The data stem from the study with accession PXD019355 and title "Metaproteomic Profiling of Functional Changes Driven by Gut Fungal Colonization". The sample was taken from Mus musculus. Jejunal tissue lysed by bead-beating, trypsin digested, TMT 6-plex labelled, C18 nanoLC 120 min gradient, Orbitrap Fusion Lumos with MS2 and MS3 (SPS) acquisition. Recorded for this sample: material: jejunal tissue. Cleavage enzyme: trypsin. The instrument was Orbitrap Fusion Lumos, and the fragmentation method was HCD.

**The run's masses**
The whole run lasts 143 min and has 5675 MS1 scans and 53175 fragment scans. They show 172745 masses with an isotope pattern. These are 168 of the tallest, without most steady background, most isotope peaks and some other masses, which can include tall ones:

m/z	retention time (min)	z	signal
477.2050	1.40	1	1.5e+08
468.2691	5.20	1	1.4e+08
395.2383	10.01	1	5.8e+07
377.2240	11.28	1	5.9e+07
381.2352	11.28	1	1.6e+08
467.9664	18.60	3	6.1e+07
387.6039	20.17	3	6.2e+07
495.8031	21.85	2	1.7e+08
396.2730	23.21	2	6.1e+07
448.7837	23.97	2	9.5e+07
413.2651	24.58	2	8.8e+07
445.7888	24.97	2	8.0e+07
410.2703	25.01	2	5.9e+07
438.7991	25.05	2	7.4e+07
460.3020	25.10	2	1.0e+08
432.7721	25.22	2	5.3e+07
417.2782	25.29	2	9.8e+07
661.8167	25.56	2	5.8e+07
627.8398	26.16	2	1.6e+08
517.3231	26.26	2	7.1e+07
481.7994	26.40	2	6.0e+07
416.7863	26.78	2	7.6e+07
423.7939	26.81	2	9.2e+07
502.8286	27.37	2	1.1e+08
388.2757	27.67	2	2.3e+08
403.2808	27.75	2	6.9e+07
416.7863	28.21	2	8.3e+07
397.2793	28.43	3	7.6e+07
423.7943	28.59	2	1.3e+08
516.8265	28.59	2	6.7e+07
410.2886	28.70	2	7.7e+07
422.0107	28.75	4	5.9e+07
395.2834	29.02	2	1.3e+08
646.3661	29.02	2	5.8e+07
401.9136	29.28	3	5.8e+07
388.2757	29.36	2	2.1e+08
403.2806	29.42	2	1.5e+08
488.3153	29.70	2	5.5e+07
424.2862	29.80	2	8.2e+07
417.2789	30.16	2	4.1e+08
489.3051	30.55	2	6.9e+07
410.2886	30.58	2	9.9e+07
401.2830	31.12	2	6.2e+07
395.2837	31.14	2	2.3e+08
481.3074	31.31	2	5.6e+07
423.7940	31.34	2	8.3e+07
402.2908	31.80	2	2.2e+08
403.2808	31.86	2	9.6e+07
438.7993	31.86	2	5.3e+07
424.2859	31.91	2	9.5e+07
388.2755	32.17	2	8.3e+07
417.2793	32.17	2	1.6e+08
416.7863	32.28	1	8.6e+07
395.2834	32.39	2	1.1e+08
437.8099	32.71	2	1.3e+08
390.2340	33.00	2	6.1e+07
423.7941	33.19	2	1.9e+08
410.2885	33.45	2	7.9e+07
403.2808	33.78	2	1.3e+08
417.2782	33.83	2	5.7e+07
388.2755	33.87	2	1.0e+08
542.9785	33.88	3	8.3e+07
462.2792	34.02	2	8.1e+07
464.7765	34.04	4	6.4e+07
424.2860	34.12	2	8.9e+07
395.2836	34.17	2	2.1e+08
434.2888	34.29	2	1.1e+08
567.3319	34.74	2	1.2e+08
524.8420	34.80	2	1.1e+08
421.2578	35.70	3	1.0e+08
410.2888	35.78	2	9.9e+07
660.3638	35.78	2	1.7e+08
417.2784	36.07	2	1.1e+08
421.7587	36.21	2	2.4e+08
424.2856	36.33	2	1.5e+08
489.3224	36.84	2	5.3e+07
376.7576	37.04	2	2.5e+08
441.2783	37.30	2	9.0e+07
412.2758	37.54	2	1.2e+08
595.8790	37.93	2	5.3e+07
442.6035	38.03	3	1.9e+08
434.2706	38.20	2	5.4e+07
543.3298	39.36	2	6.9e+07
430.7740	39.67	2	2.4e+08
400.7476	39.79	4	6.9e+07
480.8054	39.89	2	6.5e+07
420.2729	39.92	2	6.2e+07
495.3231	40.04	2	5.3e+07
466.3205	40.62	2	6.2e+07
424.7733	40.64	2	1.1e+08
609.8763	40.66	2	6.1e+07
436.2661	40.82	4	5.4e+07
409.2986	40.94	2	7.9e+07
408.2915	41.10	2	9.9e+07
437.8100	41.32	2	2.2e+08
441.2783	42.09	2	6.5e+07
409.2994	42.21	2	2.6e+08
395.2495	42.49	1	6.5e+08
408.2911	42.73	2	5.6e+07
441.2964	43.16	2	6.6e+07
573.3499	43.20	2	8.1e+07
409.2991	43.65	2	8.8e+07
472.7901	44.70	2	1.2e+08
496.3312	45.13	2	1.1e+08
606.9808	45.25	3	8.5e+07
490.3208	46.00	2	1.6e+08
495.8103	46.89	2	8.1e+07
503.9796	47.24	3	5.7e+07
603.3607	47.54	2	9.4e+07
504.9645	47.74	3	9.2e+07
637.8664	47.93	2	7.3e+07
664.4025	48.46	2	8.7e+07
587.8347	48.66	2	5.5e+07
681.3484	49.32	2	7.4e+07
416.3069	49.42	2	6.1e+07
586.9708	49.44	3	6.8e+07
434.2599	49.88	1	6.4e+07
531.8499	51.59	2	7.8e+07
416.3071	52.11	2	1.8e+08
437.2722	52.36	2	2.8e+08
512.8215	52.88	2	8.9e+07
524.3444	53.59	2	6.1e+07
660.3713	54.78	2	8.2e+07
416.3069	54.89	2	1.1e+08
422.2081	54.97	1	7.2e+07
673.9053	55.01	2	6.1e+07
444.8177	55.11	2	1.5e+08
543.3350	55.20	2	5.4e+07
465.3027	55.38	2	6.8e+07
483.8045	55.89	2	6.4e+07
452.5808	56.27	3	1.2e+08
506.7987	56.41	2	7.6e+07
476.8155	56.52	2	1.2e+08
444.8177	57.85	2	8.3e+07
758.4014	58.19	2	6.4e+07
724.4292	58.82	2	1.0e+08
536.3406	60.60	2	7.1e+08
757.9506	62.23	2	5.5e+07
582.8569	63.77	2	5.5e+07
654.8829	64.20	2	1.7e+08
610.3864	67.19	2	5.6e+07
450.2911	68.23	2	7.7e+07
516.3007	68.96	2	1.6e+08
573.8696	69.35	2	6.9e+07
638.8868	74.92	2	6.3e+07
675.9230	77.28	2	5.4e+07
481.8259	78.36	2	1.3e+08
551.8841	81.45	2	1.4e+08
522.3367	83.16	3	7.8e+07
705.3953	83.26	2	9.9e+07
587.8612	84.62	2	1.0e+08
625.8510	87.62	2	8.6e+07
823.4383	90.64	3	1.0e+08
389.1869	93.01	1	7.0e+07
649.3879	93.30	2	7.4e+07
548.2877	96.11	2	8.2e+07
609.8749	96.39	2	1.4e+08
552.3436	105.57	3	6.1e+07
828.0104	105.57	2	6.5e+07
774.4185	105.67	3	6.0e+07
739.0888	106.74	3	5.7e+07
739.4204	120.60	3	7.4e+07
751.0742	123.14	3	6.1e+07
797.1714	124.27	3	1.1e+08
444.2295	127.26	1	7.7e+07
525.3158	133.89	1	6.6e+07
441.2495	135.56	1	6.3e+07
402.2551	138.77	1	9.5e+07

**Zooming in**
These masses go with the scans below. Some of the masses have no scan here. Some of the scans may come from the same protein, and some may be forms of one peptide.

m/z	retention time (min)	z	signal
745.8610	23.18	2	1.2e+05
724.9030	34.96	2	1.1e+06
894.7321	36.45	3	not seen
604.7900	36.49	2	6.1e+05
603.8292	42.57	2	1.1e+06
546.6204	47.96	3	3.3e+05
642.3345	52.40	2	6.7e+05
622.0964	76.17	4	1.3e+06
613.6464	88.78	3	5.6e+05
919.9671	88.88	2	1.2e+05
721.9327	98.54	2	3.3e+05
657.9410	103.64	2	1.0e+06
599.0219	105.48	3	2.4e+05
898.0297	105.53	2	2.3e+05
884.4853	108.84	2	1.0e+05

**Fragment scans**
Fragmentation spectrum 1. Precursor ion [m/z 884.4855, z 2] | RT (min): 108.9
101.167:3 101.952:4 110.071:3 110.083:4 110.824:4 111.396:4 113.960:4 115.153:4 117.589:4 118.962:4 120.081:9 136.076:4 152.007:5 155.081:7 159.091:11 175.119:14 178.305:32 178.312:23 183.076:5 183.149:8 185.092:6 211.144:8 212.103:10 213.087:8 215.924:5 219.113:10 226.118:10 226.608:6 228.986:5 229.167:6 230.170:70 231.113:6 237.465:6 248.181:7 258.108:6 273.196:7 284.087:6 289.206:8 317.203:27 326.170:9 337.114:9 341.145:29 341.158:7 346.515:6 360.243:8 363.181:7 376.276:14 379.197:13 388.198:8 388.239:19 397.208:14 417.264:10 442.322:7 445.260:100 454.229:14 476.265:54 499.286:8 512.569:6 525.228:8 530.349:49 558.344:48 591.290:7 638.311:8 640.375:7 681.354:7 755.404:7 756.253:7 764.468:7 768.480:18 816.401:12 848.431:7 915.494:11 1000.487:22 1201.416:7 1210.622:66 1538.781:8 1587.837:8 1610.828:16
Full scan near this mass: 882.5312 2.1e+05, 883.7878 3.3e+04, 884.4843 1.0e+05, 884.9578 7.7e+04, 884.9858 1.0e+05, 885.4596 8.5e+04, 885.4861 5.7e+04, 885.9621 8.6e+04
Assignment: [TMT6plex]-SAGIPLPSPQDLMGR
Certainty: very high, 99%
Close rivals: nothing close
Peak labels: 175.119 (y(1)); 183.149 (internal IP-CO); 185.092 (internal PS); 211.144 (internal IP); 226.118 (internal PQ); 230.170 (cleaved tag); 289.206 (a(1)); 317.203 (b(1)); 341.145 (internal PQD); 360.243 (a(2)); 363.181 (y(3)); 388.239 (b(2)); 417.264 (a(3)); 445.260 (b(3)); 454.229 (internal PQDL); 476.265 (y(4)); 525.228 (internal PSPQD); 530.349 (a(4)); 558.344 (b(4)); 591.290 (y(5)); 638.311 (internal PSPQDL); 768.480 (b(6)); 816.401 (y(7)); 1000.487 (y(9)); 1210.622 (y(11))

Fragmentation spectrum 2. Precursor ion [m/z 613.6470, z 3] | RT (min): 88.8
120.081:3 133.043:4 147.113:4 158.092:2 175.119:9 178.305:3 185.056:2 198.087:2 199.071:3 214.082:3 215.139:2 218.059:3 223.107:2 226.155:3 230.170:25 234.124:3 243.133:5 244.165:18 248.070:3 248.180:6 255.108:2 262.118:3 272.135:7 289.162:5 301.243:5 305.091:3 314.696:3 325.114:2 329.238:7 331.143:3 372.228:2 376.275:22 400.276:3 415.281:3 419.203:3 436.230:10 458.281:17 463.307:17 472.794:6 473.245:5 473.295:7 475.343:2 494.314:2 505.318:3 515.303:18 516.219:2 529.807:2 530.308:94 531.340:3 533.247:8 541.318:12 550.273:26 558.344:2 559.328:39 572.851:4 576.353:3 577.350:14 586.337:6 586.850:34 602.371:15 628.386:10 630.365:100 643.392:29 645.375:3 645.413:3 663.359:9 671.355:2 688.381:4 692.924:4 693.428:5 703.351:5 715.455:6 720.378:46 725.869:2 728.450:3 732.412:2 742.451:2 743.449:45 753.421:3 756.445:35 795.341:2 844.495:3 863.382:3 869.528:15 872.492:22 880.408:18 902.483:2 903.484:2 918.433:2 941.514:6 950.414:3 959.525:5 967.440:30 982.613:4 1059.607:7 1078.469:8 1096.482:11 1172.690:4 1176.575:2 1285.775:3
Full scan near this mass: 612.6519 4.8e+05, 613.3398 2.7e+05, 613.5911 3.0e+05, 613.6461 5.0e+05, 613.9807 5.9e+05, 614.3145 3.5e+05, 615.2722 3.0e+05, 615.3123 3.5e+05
Assignment: [TMT6plex]-VETALESC[Carbamidomethyl]GLNFNR
Certainty: very high, 99%
Close rivals: nothing close
Peak labels: 120.081 (imm(F)); 133.043 (imm(C(cam))); 158.092 (y(1)-NH3); 175.119 (y(1)); 215.139 (internal LE-CO); 218.059 (internal C[Carbamidomethyl]G); 230.170 (cleaved tag); 234.124 (internal NF-CO); 243.133 (internal LE); 248.070 (internal SC[Carbamidomethyl]); 262.118 (internal NF); 272.135 (y(2)-NH3); 289.162 (y(2)); 301.243 (a(1)); 305.091 (internal SC[Carbamidomethyl]G); 329.238 (b(1)); 331.143 (internal C[Carbamidomethyl]GL); 419.203 (y(3)-NH3); 436.230 (y(3)); 458.281 (b(2)); 533.247 (y(4)-NH3); 541.318 (b(3)-H2O); 550.273 (y(4)); 559.328 (b(3)); 602.371 (a(4)); 630.365 (b(4)); 663.359 (y(5)); 703.351 (y(6)-NH3); 715.455 (a(5)); 720.378 (y(6)); 743.449 (b(5)); 844.495 (a(6)); 863.382 (y(7)-NH3); 872.492 (b(6)); 880.408 (y(7)); 941.514 (b(7)-H2O); 950.414 (y(8)-NH3); 959.525 (b(7)); 967.440 (y(8)); 1078.469 (y(9)-H2O); 1096.482 (y(9)); 1176.575 (b(9))

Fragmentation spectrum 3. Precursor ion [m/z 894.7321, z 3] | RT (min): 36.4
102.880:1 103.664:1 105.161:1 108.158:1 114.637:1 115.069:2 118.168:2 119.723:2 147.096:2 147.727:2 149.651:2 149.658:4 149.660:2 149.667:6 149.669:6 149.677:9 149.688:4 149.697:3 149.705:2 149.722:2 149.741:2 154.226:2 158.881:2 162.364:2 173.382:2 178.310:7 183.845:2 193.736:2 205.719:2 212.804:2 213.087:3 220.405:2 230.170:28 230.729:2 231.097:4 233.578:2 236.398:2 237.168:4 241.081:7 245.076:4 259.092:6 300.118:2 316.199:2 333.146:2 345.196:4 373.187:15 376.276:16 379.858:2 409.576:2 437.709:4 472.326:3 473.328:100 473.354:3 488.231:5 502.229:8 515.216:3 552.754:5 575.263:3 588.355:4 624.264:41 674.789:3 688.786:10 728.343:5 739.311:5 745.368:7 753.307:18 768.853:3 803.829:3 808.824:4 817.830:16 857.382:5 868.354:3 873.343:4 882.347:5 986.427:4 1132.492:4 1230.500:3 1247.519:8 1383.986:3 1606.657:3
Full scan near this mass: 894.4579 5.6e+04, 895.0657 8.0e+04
Assignment: [TMT6plex]-DREDEEEDEEEEETTDPK[TMT6plex]
Certainty: very high, 99%
Close rivals: nothing close
Peak labels: 213.087 (internal DP); 230.170 (cleaved tag); 231.097 (internal ET); 237.168 (y(2)++); 241.081 (internal EE-H2O); 245.076 (internal ED); 259.092 (internal EE); 345.196 (b(1)); 373.187 (b(4)++); 376.276 (y(1)); 437.709 (b(5)++); 473.328 (y(2)); 502.229 (b(6)++); 588.355 (y(3)); 624.264 (b(8)++); 688.786 (b(9)++); 728.343 (b(4)-NH3); 745.368 (b(4)); 753.307 (b(10)++); 808.824 (b(11)-H2O++); 817.830 (b(11)++); 857.382 (b(5)-NH3); 873.343 (b(12)-H2O++); 882.347 (b(12)++); 986.427 (b(6)-NH3); 1132.492 (b(7)); 1230.500 (b(8)-NH3); 1247.519 (b(8))

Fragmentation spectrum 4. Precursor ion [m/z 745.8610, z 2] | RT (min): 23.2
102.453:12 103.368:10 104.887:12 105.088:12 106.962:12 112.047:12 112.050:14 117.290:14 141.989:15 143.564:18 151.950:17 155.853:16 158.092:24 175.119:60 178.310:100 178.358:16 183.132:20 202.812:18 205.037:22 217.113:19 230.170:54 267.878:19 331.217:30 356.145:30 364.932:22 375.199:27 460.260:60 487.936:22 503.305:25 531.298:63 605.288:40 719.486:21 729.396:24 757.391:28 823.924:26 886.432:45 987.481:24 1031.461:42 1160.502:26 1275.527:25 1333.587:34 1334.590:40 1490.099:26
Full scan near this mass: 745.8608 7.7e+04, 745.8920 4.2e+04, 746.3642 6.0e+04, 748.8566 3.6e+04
Assignment: [TMT6plex]-TEAPEETEAER
Certainty: very high, 99%
Close rivals: nothing close
Peak labels: 158.092 (y(1)-NH3); 175.119 (y(1)); 230.170 (cleaved tag); 331.217 (b(1)); 356.145 (internal PEE); 375.199 (y(3)); 460.260 (b(2)); 503.305 (a(3)); 531.298 (b(3)); 605.288 (y(5)); 729.396 (a(5)); 757.391 (b(5)); 886.432 (b(6)); 987.481 (b(7)); 1031.461 (y(9)); 1160.502 (y(10))

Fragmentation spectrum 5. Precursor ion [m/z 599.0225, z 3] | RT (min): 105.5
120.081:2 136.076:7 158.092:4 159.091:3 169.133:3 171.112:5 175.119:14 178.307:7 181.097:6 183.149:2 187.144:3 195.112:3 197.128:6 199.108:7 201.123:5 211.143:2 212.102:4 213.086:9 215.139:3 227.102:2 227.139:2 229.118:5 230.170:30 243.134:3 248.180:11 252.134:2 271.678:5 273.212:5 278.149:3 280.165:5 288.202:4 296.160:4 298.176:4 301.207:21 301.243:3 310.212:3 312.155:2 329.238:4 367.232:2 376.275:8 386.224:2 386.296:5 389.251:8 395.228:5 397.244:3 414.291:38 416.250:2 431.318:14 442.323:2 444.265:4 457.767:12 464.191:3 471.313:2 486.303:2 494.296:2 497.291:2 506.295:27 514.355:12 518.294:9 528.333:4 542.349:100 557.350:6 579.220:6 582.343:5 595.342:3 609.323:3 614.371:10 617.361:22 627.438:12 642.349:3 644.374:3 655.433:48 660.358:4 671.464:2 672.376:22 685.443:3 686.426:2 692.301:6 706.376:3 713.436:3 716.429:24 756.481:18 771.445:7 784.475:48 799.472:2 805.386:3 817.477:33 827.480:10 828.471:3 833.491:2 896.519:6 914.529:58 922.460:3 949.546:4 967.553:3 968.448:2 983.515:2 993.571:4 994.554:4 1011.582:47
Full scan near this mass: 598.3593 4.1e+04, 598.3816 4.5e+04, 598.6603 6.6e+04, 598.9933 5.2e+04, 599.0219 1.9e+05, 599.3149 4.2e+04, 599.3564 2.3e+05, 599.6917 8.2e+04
Assignment: [TMT6plex]-ALQLEPPTVVETLR
Certainty: very high, 99%
Close rivals: nothing close
Peak labels: 158.092 (y(1)-NH3); 171.112 (internal PT-CO); 175.119 (y(1)); 181.097 (internal PT-H2O); 187.144 (internal TL-CO); 195.112 (internal PP); 197.128 (internal TL-H2O); 199.108 (internal PT); 201.123 (internal TV); 215.139 (internal TL); 227.102 (internal EP); 229.118 (internal VE); 230.170 (cleaved tag); 243.134 (internal LE); 273.212 (a(1)); 278.149 (internal PPT-H2O); 280.165 (internal PTV-H2O); 288.202 (y(2)); 296.160 (internal PPT); 298.176 (internal PTV); 301.207 (b(1)); 386.296 (a(2)); 389.251 (y(3)); 395.228 (internal PPTV); 397.244 (internal PTVV); 414.291 (b(2)); 457.767 (y(8)++); 494.296 (internal PPTVV); 497.291 (y(9)-H2O++); 506.295 (y(9)++); 514.355 (a(3)); 518.294 (y(4)); 542.349 (b(3)); 617.361 (y(5)); 627.438 (a(4)); 655.433 (b(4)); 716.429 (y(6)); 756.481 (a(5)); 784.475 (b(5)); 799.472 (y(7)-H2O); 817.477 (y(7)); 896.519 (y(8)-H2O); 914.529 (y(8)); 993.571 (y(9)-H2O); 994.554 (y(9)-NH3); 1011.582 (y(9))

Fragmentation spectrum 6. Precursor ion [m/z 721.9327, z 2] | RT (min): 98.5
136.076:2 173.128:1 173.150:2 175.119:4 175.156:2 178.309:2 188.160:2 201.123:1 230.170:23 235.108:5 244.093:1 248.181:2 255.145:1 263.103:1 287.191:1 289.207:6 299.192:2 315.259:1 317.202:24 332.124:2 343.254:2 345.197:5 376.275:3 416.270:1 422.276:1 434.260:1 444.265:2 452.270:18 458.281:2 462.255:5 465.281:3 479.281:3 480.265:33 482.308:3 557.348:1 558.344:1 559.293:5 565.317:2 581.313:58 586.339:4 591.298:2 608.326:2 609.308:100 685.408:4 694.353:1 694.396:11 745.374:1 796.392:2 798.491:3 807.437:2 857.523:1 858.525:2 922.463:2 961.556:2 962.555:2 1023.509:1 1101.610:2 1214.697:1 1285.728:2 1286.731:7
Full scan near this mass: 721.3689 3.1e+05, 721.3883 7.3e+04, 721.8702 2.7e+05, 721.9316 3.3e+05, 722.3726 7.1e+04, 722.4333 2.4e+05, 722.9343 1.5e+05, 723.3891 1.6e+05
Assignment: [TMT6plex]-LNEVLYPPLR
Certainty: high, 90%
Close rivals: nothing close
Peak labels: 136.076 (imm(Y)); 175.119 (y(1)); 230.170 (cleaved tag); 315.259 (a(1)); 343.254 (b(1)); 465.281 (y(4)-NH3); 482.308 (y(4)); 558.344 (a(3)); 586.339 (b(3)); 685.408 (b(4)); 798.491 (b(5)); 857.523 (y(7)); 961.556 (b(6))

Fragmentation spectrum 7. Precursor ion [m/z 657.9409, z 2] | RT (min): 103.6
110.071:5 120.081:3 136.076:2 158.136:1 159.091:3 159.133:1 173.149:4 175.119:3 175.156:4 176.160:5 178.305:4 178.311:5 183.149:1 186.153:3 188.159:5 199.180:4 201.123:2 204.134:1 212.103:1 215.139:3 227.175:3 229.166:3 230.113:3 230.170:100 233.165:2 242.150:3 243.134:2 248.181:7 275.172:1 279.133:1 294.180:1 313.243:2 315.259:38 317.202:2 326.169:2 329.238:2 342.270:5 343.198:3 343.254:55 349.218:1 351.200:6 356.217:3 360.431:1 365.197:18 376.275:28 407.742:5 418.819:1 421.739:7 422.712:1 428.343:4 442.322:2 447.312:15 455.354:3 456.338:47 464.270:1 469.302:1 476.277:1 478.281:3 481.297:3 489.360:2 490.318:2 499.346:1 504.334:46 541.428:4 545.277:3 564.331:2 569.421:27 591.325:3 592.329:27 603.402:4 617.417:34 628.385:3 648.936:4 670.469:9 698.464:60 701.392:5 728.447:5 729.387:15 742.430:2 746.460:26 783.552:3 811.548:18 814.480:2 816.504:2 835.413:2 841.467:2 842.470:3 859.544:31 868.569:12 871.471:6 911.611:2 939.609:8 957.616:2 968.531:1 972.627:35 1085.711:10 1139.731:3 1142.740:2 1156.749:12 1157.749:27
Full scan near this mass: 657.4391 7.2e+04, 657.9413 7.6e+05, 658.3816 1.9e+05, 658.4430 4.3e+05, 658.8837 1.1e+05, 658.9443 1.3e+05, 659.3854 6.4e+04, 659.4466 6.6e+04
Assignment: [TMT6plex]-ILLEIGAK[TMT6plex]
Certainty: very high, 99%
Close rivals: nothing close
Peak labels: 199.180 (internal LL-CO); 215.139 (internal LE-CO); 227.175 (internal LL); 230.170 (cleaved tag); 242.150 (internal IGA); 243.134 (internal LE); 315.259 (a(1)); 343.254 (b(1)); 356.217 (internal LLE); 376.275 (y(1)); 428.343 (a(2)); 447.312 (y(2)); 456.338 (b(2)); 469.302 (internal LLEI); 504.334 (y(3)); 541.428 (a(3)); 569.421 (b(3)); 617.417 (y(4)); 648.936 (prec-H2O++); 670.469 (a(4)); 698.464 (b(4)); 728.447 (y(5)-H2O); 746.460 (y(5)); 783.552 (a(5)); 811.548 (b(5)); 859.544 (y(6)); 868.569 (b(6)); 911.611 (a(7)); 939.609 (b(7)); 972.627 (y(7))

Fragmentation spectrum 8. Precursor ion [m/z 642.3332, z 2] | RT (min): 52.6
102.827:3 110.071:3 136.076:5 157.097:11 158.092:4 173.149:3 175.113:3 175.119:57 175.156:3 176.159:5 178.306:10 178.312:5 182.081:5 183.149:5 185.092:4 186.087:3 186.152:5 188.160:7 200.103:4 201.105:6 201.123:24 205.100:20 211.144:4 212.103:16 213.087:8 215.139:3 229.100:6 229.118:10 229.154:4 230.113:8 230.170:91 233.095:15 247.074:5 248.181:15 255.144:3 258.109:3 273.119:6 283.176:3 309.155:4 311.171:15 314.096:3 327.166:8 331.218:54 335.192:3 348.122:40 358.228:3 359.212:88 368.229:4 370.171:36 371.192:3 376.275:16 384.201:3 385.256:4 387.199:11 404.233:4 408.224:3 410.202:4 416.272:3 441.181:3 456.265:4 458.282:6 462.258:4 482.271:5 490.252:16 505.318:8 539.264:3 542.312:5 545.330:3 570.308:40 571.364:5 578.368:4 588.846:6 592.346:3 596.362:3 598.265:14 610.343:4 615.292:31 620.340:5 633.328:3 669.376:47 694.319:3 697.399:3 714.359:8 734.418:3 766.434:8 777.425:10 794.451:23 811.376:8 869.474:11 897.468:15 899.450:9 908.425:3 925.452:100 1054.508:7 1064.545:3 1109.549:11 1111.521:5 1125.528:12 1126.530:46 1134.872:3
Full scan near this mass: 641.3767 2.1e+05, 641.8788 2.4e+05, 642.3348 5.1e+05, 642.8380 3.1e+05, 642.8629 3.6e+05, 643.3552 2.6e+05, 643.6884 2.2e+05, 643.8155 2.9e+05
Assignment: [TMT6plex]-EPNVPMPDR
Certainty: very high, 99%
Close rivals: nothing close
Peak labels: 158.092 (y(1)-NH3); 175.119 (y(1)); 185.092 (internal PD-CO); 201.105 (internal PM-CO); 212.103 (internal PN); 213.087 (internal PD); 229.100 (internal PM); 230.170 (cleaved tag); 273.119 (y(2)-NH3); 311.171 (internal PNV); 331.218 (a(1)); 359.212 (b(1)); 370.171 (y(3)-NH3); 387.199 (y(3)); 408.224 (internal PNVP); 441.181 (internal PMPD); 456.265 (b(2)); 539.264 (internal PNVPM); 542.312 (a(3)); 570.308 (b(3)); 598.265 (y(5)-NH3); 615.292 (y(5)); 633.328 (prec-H2O++); 669.376 (b(4)); 714.359 (y(6)); 766.434 (b(5)); 811.376 (y(7)-NH3); 869.474 (a(6)); 897.468 (b(6)); 908.425 (y(8)-NH3); 925.452 (y(8)); 1109.549 (b(8))

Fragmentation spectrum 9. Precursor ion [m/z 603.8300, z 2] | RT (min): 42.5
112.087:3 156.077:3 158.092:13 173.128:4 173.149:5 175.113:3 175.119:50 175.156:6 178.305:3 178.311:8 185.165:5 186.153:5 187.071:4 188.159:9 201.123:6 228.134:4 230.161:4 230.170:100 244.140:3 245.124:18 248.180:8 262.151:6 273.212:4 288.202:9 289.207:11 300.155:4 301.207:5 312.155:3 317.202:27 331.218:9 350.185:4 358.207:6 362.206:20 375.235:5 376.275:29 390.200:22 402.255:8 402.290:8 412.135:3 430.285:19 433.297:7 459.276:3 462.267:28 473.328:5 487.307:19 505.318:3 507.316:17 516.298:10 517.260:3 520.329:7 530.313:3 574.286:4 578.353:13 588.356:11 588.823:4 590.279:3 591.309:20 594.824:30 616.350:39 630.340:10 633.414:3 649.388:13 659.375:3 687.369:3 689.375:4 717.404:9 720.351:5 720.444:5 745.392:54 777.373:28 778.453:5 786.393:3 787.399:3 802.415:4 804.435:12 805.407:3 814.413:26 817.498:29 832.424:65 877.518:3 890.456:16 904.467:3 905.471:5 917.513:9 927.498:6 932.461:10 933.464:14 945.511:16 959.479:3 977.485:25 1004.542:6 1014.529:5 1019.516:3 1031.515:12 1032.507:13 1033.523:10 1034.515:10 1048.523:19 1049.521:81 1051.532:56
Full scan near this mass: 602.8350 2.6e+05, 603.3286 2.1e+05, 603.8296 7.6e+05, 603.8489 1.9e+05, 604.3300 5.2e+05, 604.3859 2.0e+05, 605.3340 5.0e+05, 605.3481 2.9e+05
Assignment: [TMT6plex]-SLGEESLSR
Certainty: very high, 99%
Close rivals: nothing close
Peak labels: 112.087 (imm(R-NH3)); 158.092 (y(1)-NH3); 173.128 (internal SL-CO); 175.119 (y(1)); 187.071 (internal GE); 201.123 (internal SL); 230.170 (cleaved tag); 244.140 (y(2)-H2O); 245.124 (y(2)-NH3); 262.151 (y(2)); 289.207 (a(1)); 300.155 (internal LGE); 317.202 (b(1)); 358.207 (y(3)-NH3); 375.235 (y(3)); 402.290 (a(2)); 430.285 (b(2)); 462.267 (y(4)); 487.307 (b(3)); 574.286 (y(5)-NH3); 588.356 (a(4)); 591.309 (y(5)); 594.824 (prec-H2O++); 616.350 (b(4)); 720.351 (y(6)); 745.392 (b(5)); 777.373 (y(7)); 804.435 (a(6)); 814.413 (b(6)-H2O); 832.424 (b(6)); 890.456 (y(8)); 917.513 (a(7)); 927.498 (b(7)-H2O); 945.511 (b(7)); 1014.529 (b(8)-H2O)

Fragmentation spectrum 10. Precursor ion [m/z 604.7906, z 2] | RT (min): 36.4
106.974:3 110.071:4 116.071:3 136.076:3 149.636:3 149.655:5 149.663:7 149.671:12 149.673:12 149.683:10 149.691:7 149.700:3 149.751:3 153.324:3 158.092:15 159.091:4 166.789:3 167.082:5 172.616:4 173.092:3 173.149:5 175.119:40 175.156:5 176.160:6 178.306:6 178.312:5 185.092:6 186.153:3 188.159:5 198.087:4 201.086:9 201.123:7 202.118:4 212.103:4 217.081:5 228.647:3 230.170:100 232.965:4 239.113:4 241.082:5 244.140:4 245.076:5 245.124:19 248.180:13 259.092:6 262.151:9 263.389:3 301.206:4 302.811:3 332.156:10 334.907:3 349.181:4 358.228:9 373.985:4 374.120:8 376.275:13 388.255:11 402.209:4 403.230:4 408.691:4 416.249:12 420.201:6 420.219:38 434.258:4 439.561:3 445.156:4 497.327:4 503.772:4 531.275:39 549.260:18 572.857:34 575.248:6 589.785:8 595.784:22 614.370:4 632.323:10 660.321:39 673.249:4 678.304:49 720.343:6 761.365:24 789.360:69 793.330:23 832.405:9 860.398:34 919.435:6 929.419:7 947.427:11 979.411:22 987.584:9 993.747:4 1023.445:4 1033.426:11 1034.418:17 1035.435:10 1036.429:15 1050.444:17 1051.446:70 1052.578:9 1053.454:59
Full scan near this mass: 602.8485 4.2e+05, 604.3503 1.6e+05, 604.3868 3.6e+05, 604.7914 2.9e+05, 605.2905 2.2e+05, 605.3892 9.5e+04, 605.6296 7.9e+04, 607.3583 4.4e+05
Assignment: [TMT6plex]-WDEEASSR
Certainty: very high, 99%
Close rivals: nothing close
Peak labels: 158.092 (y(1)-NH3); 159.091 (imm(W)); 173.092 (internal EA-CO); 175.119 (y(1)); 201.086 (internal EA); 217.081 (internal DE-CO); 230.170 (cleaved tag); 241.082 (internal EE-H2O); 244.140 (y(2)-H2O); 245.076 (internal DE); 245.124 (y(2)-NH3); 259.092 (internal EE); 262.151 (y(2)); 332.156 (y(3)-NH3); 349.181 (y(3)); 374.120 (internal DEE); 388.255 (a(1)); 402.209 (y(4)-H2O); 416.249 (b(1)); 420.219 (y(4)); 445.156 (internal DEEA); 531.275 (b(2)); 549.260 (y(5)); 595.784 (prec-H2O++); 632.323 (a(3)); 660.321 (b(3)); 678.304 (y(6)); 761.365 (a(4)); 789.360 (b(4)); 793.330 (y(7)); 832.405 (a(5)); 860.398 (b(5)); 919.435 (a(6)); 929.419 (b(6)-H2O); 947.427 (b(6))

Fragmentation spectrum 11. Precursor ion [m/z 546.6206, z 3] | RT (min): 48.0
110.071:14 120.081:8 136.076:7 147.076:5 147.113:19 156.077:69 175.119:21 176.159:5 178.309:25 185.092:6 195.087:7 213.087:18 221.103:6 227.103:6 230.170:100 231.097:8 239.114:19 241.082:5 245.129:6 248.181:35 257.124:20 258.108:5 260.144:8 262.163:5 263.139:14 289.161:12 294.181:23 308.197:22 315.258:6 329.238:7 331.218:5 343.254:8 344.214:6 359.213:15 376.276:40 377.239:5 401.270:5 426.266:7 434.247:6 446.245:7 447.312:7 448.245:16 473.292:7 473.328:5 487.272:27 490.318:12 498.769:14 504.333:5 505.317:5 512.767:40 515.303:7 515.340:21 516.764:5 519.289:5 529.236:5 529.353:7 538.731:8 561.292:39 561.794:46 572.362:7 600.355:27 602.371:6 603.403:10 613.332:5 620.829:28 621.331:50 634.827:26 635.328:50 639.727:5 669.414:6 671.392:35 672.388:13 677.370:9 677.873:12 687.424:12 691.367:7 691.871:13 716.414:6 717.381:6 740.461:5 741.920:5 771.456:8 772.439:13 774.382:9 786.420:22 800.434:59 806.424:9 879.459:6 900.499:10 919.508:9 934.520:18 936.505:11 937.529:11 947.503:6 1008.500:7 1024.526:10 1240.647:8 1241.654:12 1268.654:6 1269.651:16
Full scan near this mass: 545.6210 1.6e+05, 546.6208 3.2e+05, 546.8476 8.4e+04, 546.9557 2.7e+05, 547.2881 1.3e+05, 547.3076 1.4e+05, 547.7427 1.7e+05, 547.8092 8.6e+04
Assignment: [TMT6plex]-GRPPEEEPFITH
Certainty: very high, 99%
Close rivals: nothing close
Peak labels: 110.071 (imm(H)); 120.081 (imm(F)); 156.077 (y(1)); 230.170 (cleaved tag); 239.114 (y(2)-H2O); 257.124 (y(2)); 262.163 (b(3)-NH3++); 426.266 (b(2)-NH3); 448.245 (b(6)++); 512.767 (b(7)++); 561.292 (b(8)++); 561.794 (b(8)++ isotope); 634.827 (b(9)++); 691.367 (b(10)++); 1024.526 (b(7)); 1240.647 (a(9)); 1241.654 (a(9) isotope); 1268.654 (b(9))

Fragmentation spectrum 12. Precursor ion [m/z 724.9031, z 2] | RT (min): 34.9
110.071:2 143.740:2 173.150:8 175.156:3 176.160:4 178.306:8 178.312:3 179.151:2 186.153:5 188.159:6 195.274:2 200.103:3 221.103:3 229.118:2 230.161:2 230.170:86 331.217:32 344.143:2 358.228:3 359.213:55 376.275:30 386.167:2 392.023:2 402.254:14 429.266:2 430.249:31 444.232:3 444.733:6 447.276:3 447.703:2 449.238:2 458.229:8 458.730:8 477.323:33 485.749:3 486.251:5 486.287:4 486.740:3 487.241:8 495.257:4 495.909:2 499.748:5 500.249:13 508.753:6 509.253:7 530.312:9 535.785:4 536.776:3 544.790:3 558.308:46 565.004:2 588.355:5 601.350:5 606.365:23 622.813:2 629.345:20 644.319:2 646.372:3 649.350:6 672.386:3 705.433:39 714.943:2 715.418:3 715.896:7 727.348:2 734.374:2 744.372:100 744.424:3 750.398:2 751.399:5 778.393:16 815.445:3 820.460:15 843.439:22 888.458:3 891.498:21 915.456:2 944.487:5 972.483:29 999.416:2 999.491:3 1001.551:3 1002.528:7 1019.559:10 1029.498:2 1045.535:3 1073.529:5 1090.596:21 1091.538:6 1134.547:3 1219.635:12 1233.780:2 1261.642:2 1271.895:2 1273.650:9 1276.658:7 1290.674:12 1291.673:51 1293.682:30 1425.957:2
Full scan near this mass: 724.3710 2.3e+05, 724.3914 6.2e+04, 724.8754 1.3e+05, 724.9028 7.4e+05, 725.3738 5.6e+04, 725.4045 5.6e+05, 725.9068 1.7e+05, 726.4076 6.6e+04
Assignment: [TMT6plex]-EAQADVETK[TMT6plex]
Certainty: very high, 99%
Close rivals: nothing close
Peak labels: 200.103 (internal AQ); 229.118 (internal VE); 230.170 (cleaved tag); 331.217 (a(1)); 344.143 (internal DVE); 359.213 (b(1)); 376.275 (y(1)); 386.167 (internal AQAD); 402.254 (a(2)); 430.249 (b(2)); 477.323 (y(2)); 530.312 (a(3)); 558.308 (b(3)); 588.355 (y(3)-H2O); 601.350 (a(4)); 606.365 (y(3)); 629.345 (b(4)); 705.433 (y(4)); 715.896 (prec-H2O++); 727.348 (b(5)-NH3); 744.372 (b(5)); 815.445 (a(6)); 820.460 (y(5)); 843.439 (b(6)); 891.498 (y(6)); 944.487 (a(7)); 972.483 (b(7)); 1001.551 (y(7)-H2O); 1002.528 (y(7)-NH3); 1019.559 (y(7)); 1045.535 (a(8)); 1073.529 (b(8)); 1090.596 (y(8))

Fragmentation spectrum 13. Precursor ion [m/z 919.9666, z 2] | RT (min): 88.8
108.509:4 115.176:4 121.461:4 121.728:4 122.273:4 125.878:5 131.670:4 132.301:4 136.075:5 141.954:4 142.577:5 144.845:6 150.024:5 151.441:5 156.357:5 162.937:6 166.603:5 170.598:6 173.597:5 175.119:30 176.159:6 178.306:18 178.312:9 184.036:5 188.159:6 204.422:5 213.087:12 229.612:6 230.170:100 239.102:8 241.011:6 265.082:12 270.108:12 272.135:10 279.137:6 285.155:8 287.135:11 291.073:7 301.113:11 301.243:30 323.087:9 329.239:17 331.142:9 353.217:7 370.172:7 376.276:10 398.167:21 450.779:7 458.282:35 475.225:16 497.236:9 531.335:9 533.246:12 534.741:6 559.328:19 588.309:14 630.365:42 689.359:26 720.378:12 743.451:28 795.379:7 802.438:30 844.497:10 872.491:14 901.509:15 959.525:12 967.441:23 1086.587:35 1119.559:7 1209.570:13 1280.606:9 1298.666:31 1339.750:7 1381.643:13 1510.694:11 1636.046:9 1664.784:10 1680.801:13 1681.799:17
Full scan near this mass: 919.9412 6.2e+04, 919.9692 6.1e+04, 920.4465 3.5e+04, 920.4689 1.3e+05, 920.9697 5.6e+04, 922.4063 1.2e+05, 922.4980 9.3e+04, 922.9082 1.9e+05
Same neutral mass as scan 2, at another charge and at about the same time. The peaks in common include that scan's b(3), b(4), b(5), b(6), b(7), y(1), y(6) and y(8).
Assignment: [TMT6plex]-VETALESC[Carbamidomethyl]GLNFNR
Certainty: very high, 99%
Close rivals: nothing close
Peak labels: 175.119 (y(1)); 230.170 (cleaved tag); 272.135 (y(2)-NH3); 285.155 (internal GLN); 301.243 (a(1)); 329.239 (b(1)); 331.142 (internal C[Carbamidomethyl]GL); 458.282 (b(2)); 531.335 (a(3)); 533.246 (y(4)-NH3); 559.328 (b(3)); 630.365 (b(4)); 720.378 (y(6)); 743.451 (b(5)); 844.497 (a(6)); 872.491 (b(6)); 959.525 (b(7)); 967.441 (y(8)); 1119.559 (b(8)); 1209.570 (y(10)); 1280.606 (y(11)); 1381.643 (y(12)); 1510.694 (y(13))

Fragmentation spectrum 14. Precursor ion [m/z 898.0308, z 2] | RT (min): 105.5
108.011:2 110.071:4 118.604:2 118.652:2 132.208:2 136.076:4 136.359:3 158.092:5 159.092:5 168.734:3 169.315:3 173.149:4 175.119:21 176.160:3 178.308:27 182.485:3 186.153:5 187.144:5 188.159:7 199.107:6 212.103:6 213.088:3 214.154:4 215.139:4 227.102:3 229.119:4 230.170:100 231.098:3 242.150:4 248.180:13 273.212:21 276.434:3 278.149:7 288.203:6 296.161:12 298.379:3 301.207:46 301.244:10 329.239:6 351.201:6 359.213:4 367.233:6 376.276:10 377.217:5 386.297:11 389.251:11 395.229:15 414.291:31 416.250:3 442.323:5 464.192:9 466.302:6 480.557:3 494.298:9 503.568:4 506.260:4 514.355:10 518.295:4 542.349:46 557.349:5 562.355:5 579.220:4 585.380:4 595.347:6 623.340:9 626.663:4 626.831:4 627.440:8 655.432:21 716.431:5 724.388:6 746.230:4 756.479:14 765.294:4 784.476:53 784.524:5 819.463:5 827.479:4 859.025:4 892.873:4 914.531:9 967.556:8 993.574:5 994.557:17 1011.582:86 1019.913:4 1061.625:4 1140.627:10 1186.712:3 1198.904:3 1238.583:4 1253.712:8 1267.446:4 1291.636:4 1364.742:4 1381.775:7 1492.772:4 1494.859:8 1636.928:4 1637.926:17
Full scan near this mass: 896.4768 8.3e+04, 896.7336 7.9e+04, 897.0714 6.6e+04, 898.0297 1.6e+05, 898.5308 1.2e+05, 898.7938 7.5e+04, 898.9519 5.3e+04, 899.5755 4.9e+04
The same neutral mass as scan 5, in a different charge state and at about the same time. The peaks in common include that scan's b(5), y(1), y(2), y(3), y(4), y(6), y(8) and y(9).
Assignment: [TMT6plex]-ALQLEPPTVVETLR
Certainty: very high, 99%
Close rivals: nothing close
Peak labels: 158.092 (y(1)-NH3); 175.119 (y(1)); 187.144 (internal TL-CO); 199.107 (internal PT); 213.088 (internal ET-H2O); 214.154 (internal LQ-CO); 215.139 (internal TL); 227.102 (internal EP); 229.119 (internal VE); 230.170 (cleaved tag); 231.098 (internal ET); 242.150 (internal LQ); 273.212 (a(1)); 278.149 (internal PPT-H2O); 288.203 (y(2)); 296.161 (internal PPT); 301.207 (b(1)); 386.297 (a(2)); 389.251 (y(3)); 395.229 (internal PPTV); 414.291 (b(2)); 494.298 (internal PPTVV); 514.355 (a(3)); 518.295 (y(4)); 542.349 (b(3)); 623.340 (internal PPTVVE); 627.440 (a(4)); 655.432 (b(4)); 716.431 (y(6)); 756.479 (a(5)); 784.476 (b(5)); 914.531 (y(8)); 993.574 (y(9)-H2O); 994.557 (y(9)-NH3); 1011.582 (y(9)); 1061.625 (b(8)-H2O); 1140.627 (y(10)); 1253.712 (y(11)); 1364.742 (y(12)-NH3); 1381.775 (y(12)); 1494.859 (y(13))

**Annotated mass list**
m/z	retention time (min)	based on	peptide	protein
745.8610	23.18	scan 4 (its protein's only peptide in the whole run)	[TMT6plex]-TEAPEETEAER	Bcl2l1 (rests on one peptide)
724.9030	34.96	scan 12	[TMT6plex]-EAQADVETK[TMT6plex]	Plcb3
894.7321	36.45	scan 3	[TMT6plex]-DREDEEEDEEEEETTDPK[TMT6plex]	Plcb3
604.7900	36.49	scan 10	[TMT6plex]-WDEEASSR	Plcb3
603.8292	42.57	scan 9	[TMT6plex]-SLGEESLSR	Plcb3
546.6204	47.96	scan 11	[TMT6plex]-GRPPEEEPFITH	Plcb3
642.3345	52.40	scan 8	[TMT6plex]-EPNVPMPDR	Plcb3
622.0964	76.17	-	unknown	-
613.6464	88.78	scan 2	[TMT6plex]-VETALESC[Carbamidomethyl]GLNFNR	Plcb3
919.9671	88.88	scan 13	[TMT6plex]-VETALESC[Carbamidomethyl]GLNFNR	Plcb3
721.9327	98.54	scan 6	[TMT6plex]-LNEVLYPPLR	Plcb3
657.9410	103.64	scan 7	[TMT6plex]-ILLEIGAK[TMT6plex]	Plcb3
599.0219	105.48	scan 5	[TMT6plex]-ALQLEPPTVVETLR	Plcb3
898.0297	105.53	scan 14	[TMT6plex]-ALQLEPPTVVETLR	Plcb3
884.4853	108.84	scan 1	[TMT6plex]-SAGIPLPSPQDLMGR	Plcb3

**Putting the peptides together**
- Scans 1, 2, 3, 5, 6, 7, 8, 9, 10, 11, 12, 13 and 14: 11 peptides of 1-phosphatidylinositol 4,5-bisphosphate phosphodiesterase beta-3 (Plcb3, P51432). These scans cover residues 10-23, 31-38, 186-199, 229-236, 259-268, 368-379, 448-462, 537-572 and 1047-1055 of its 1234 residues.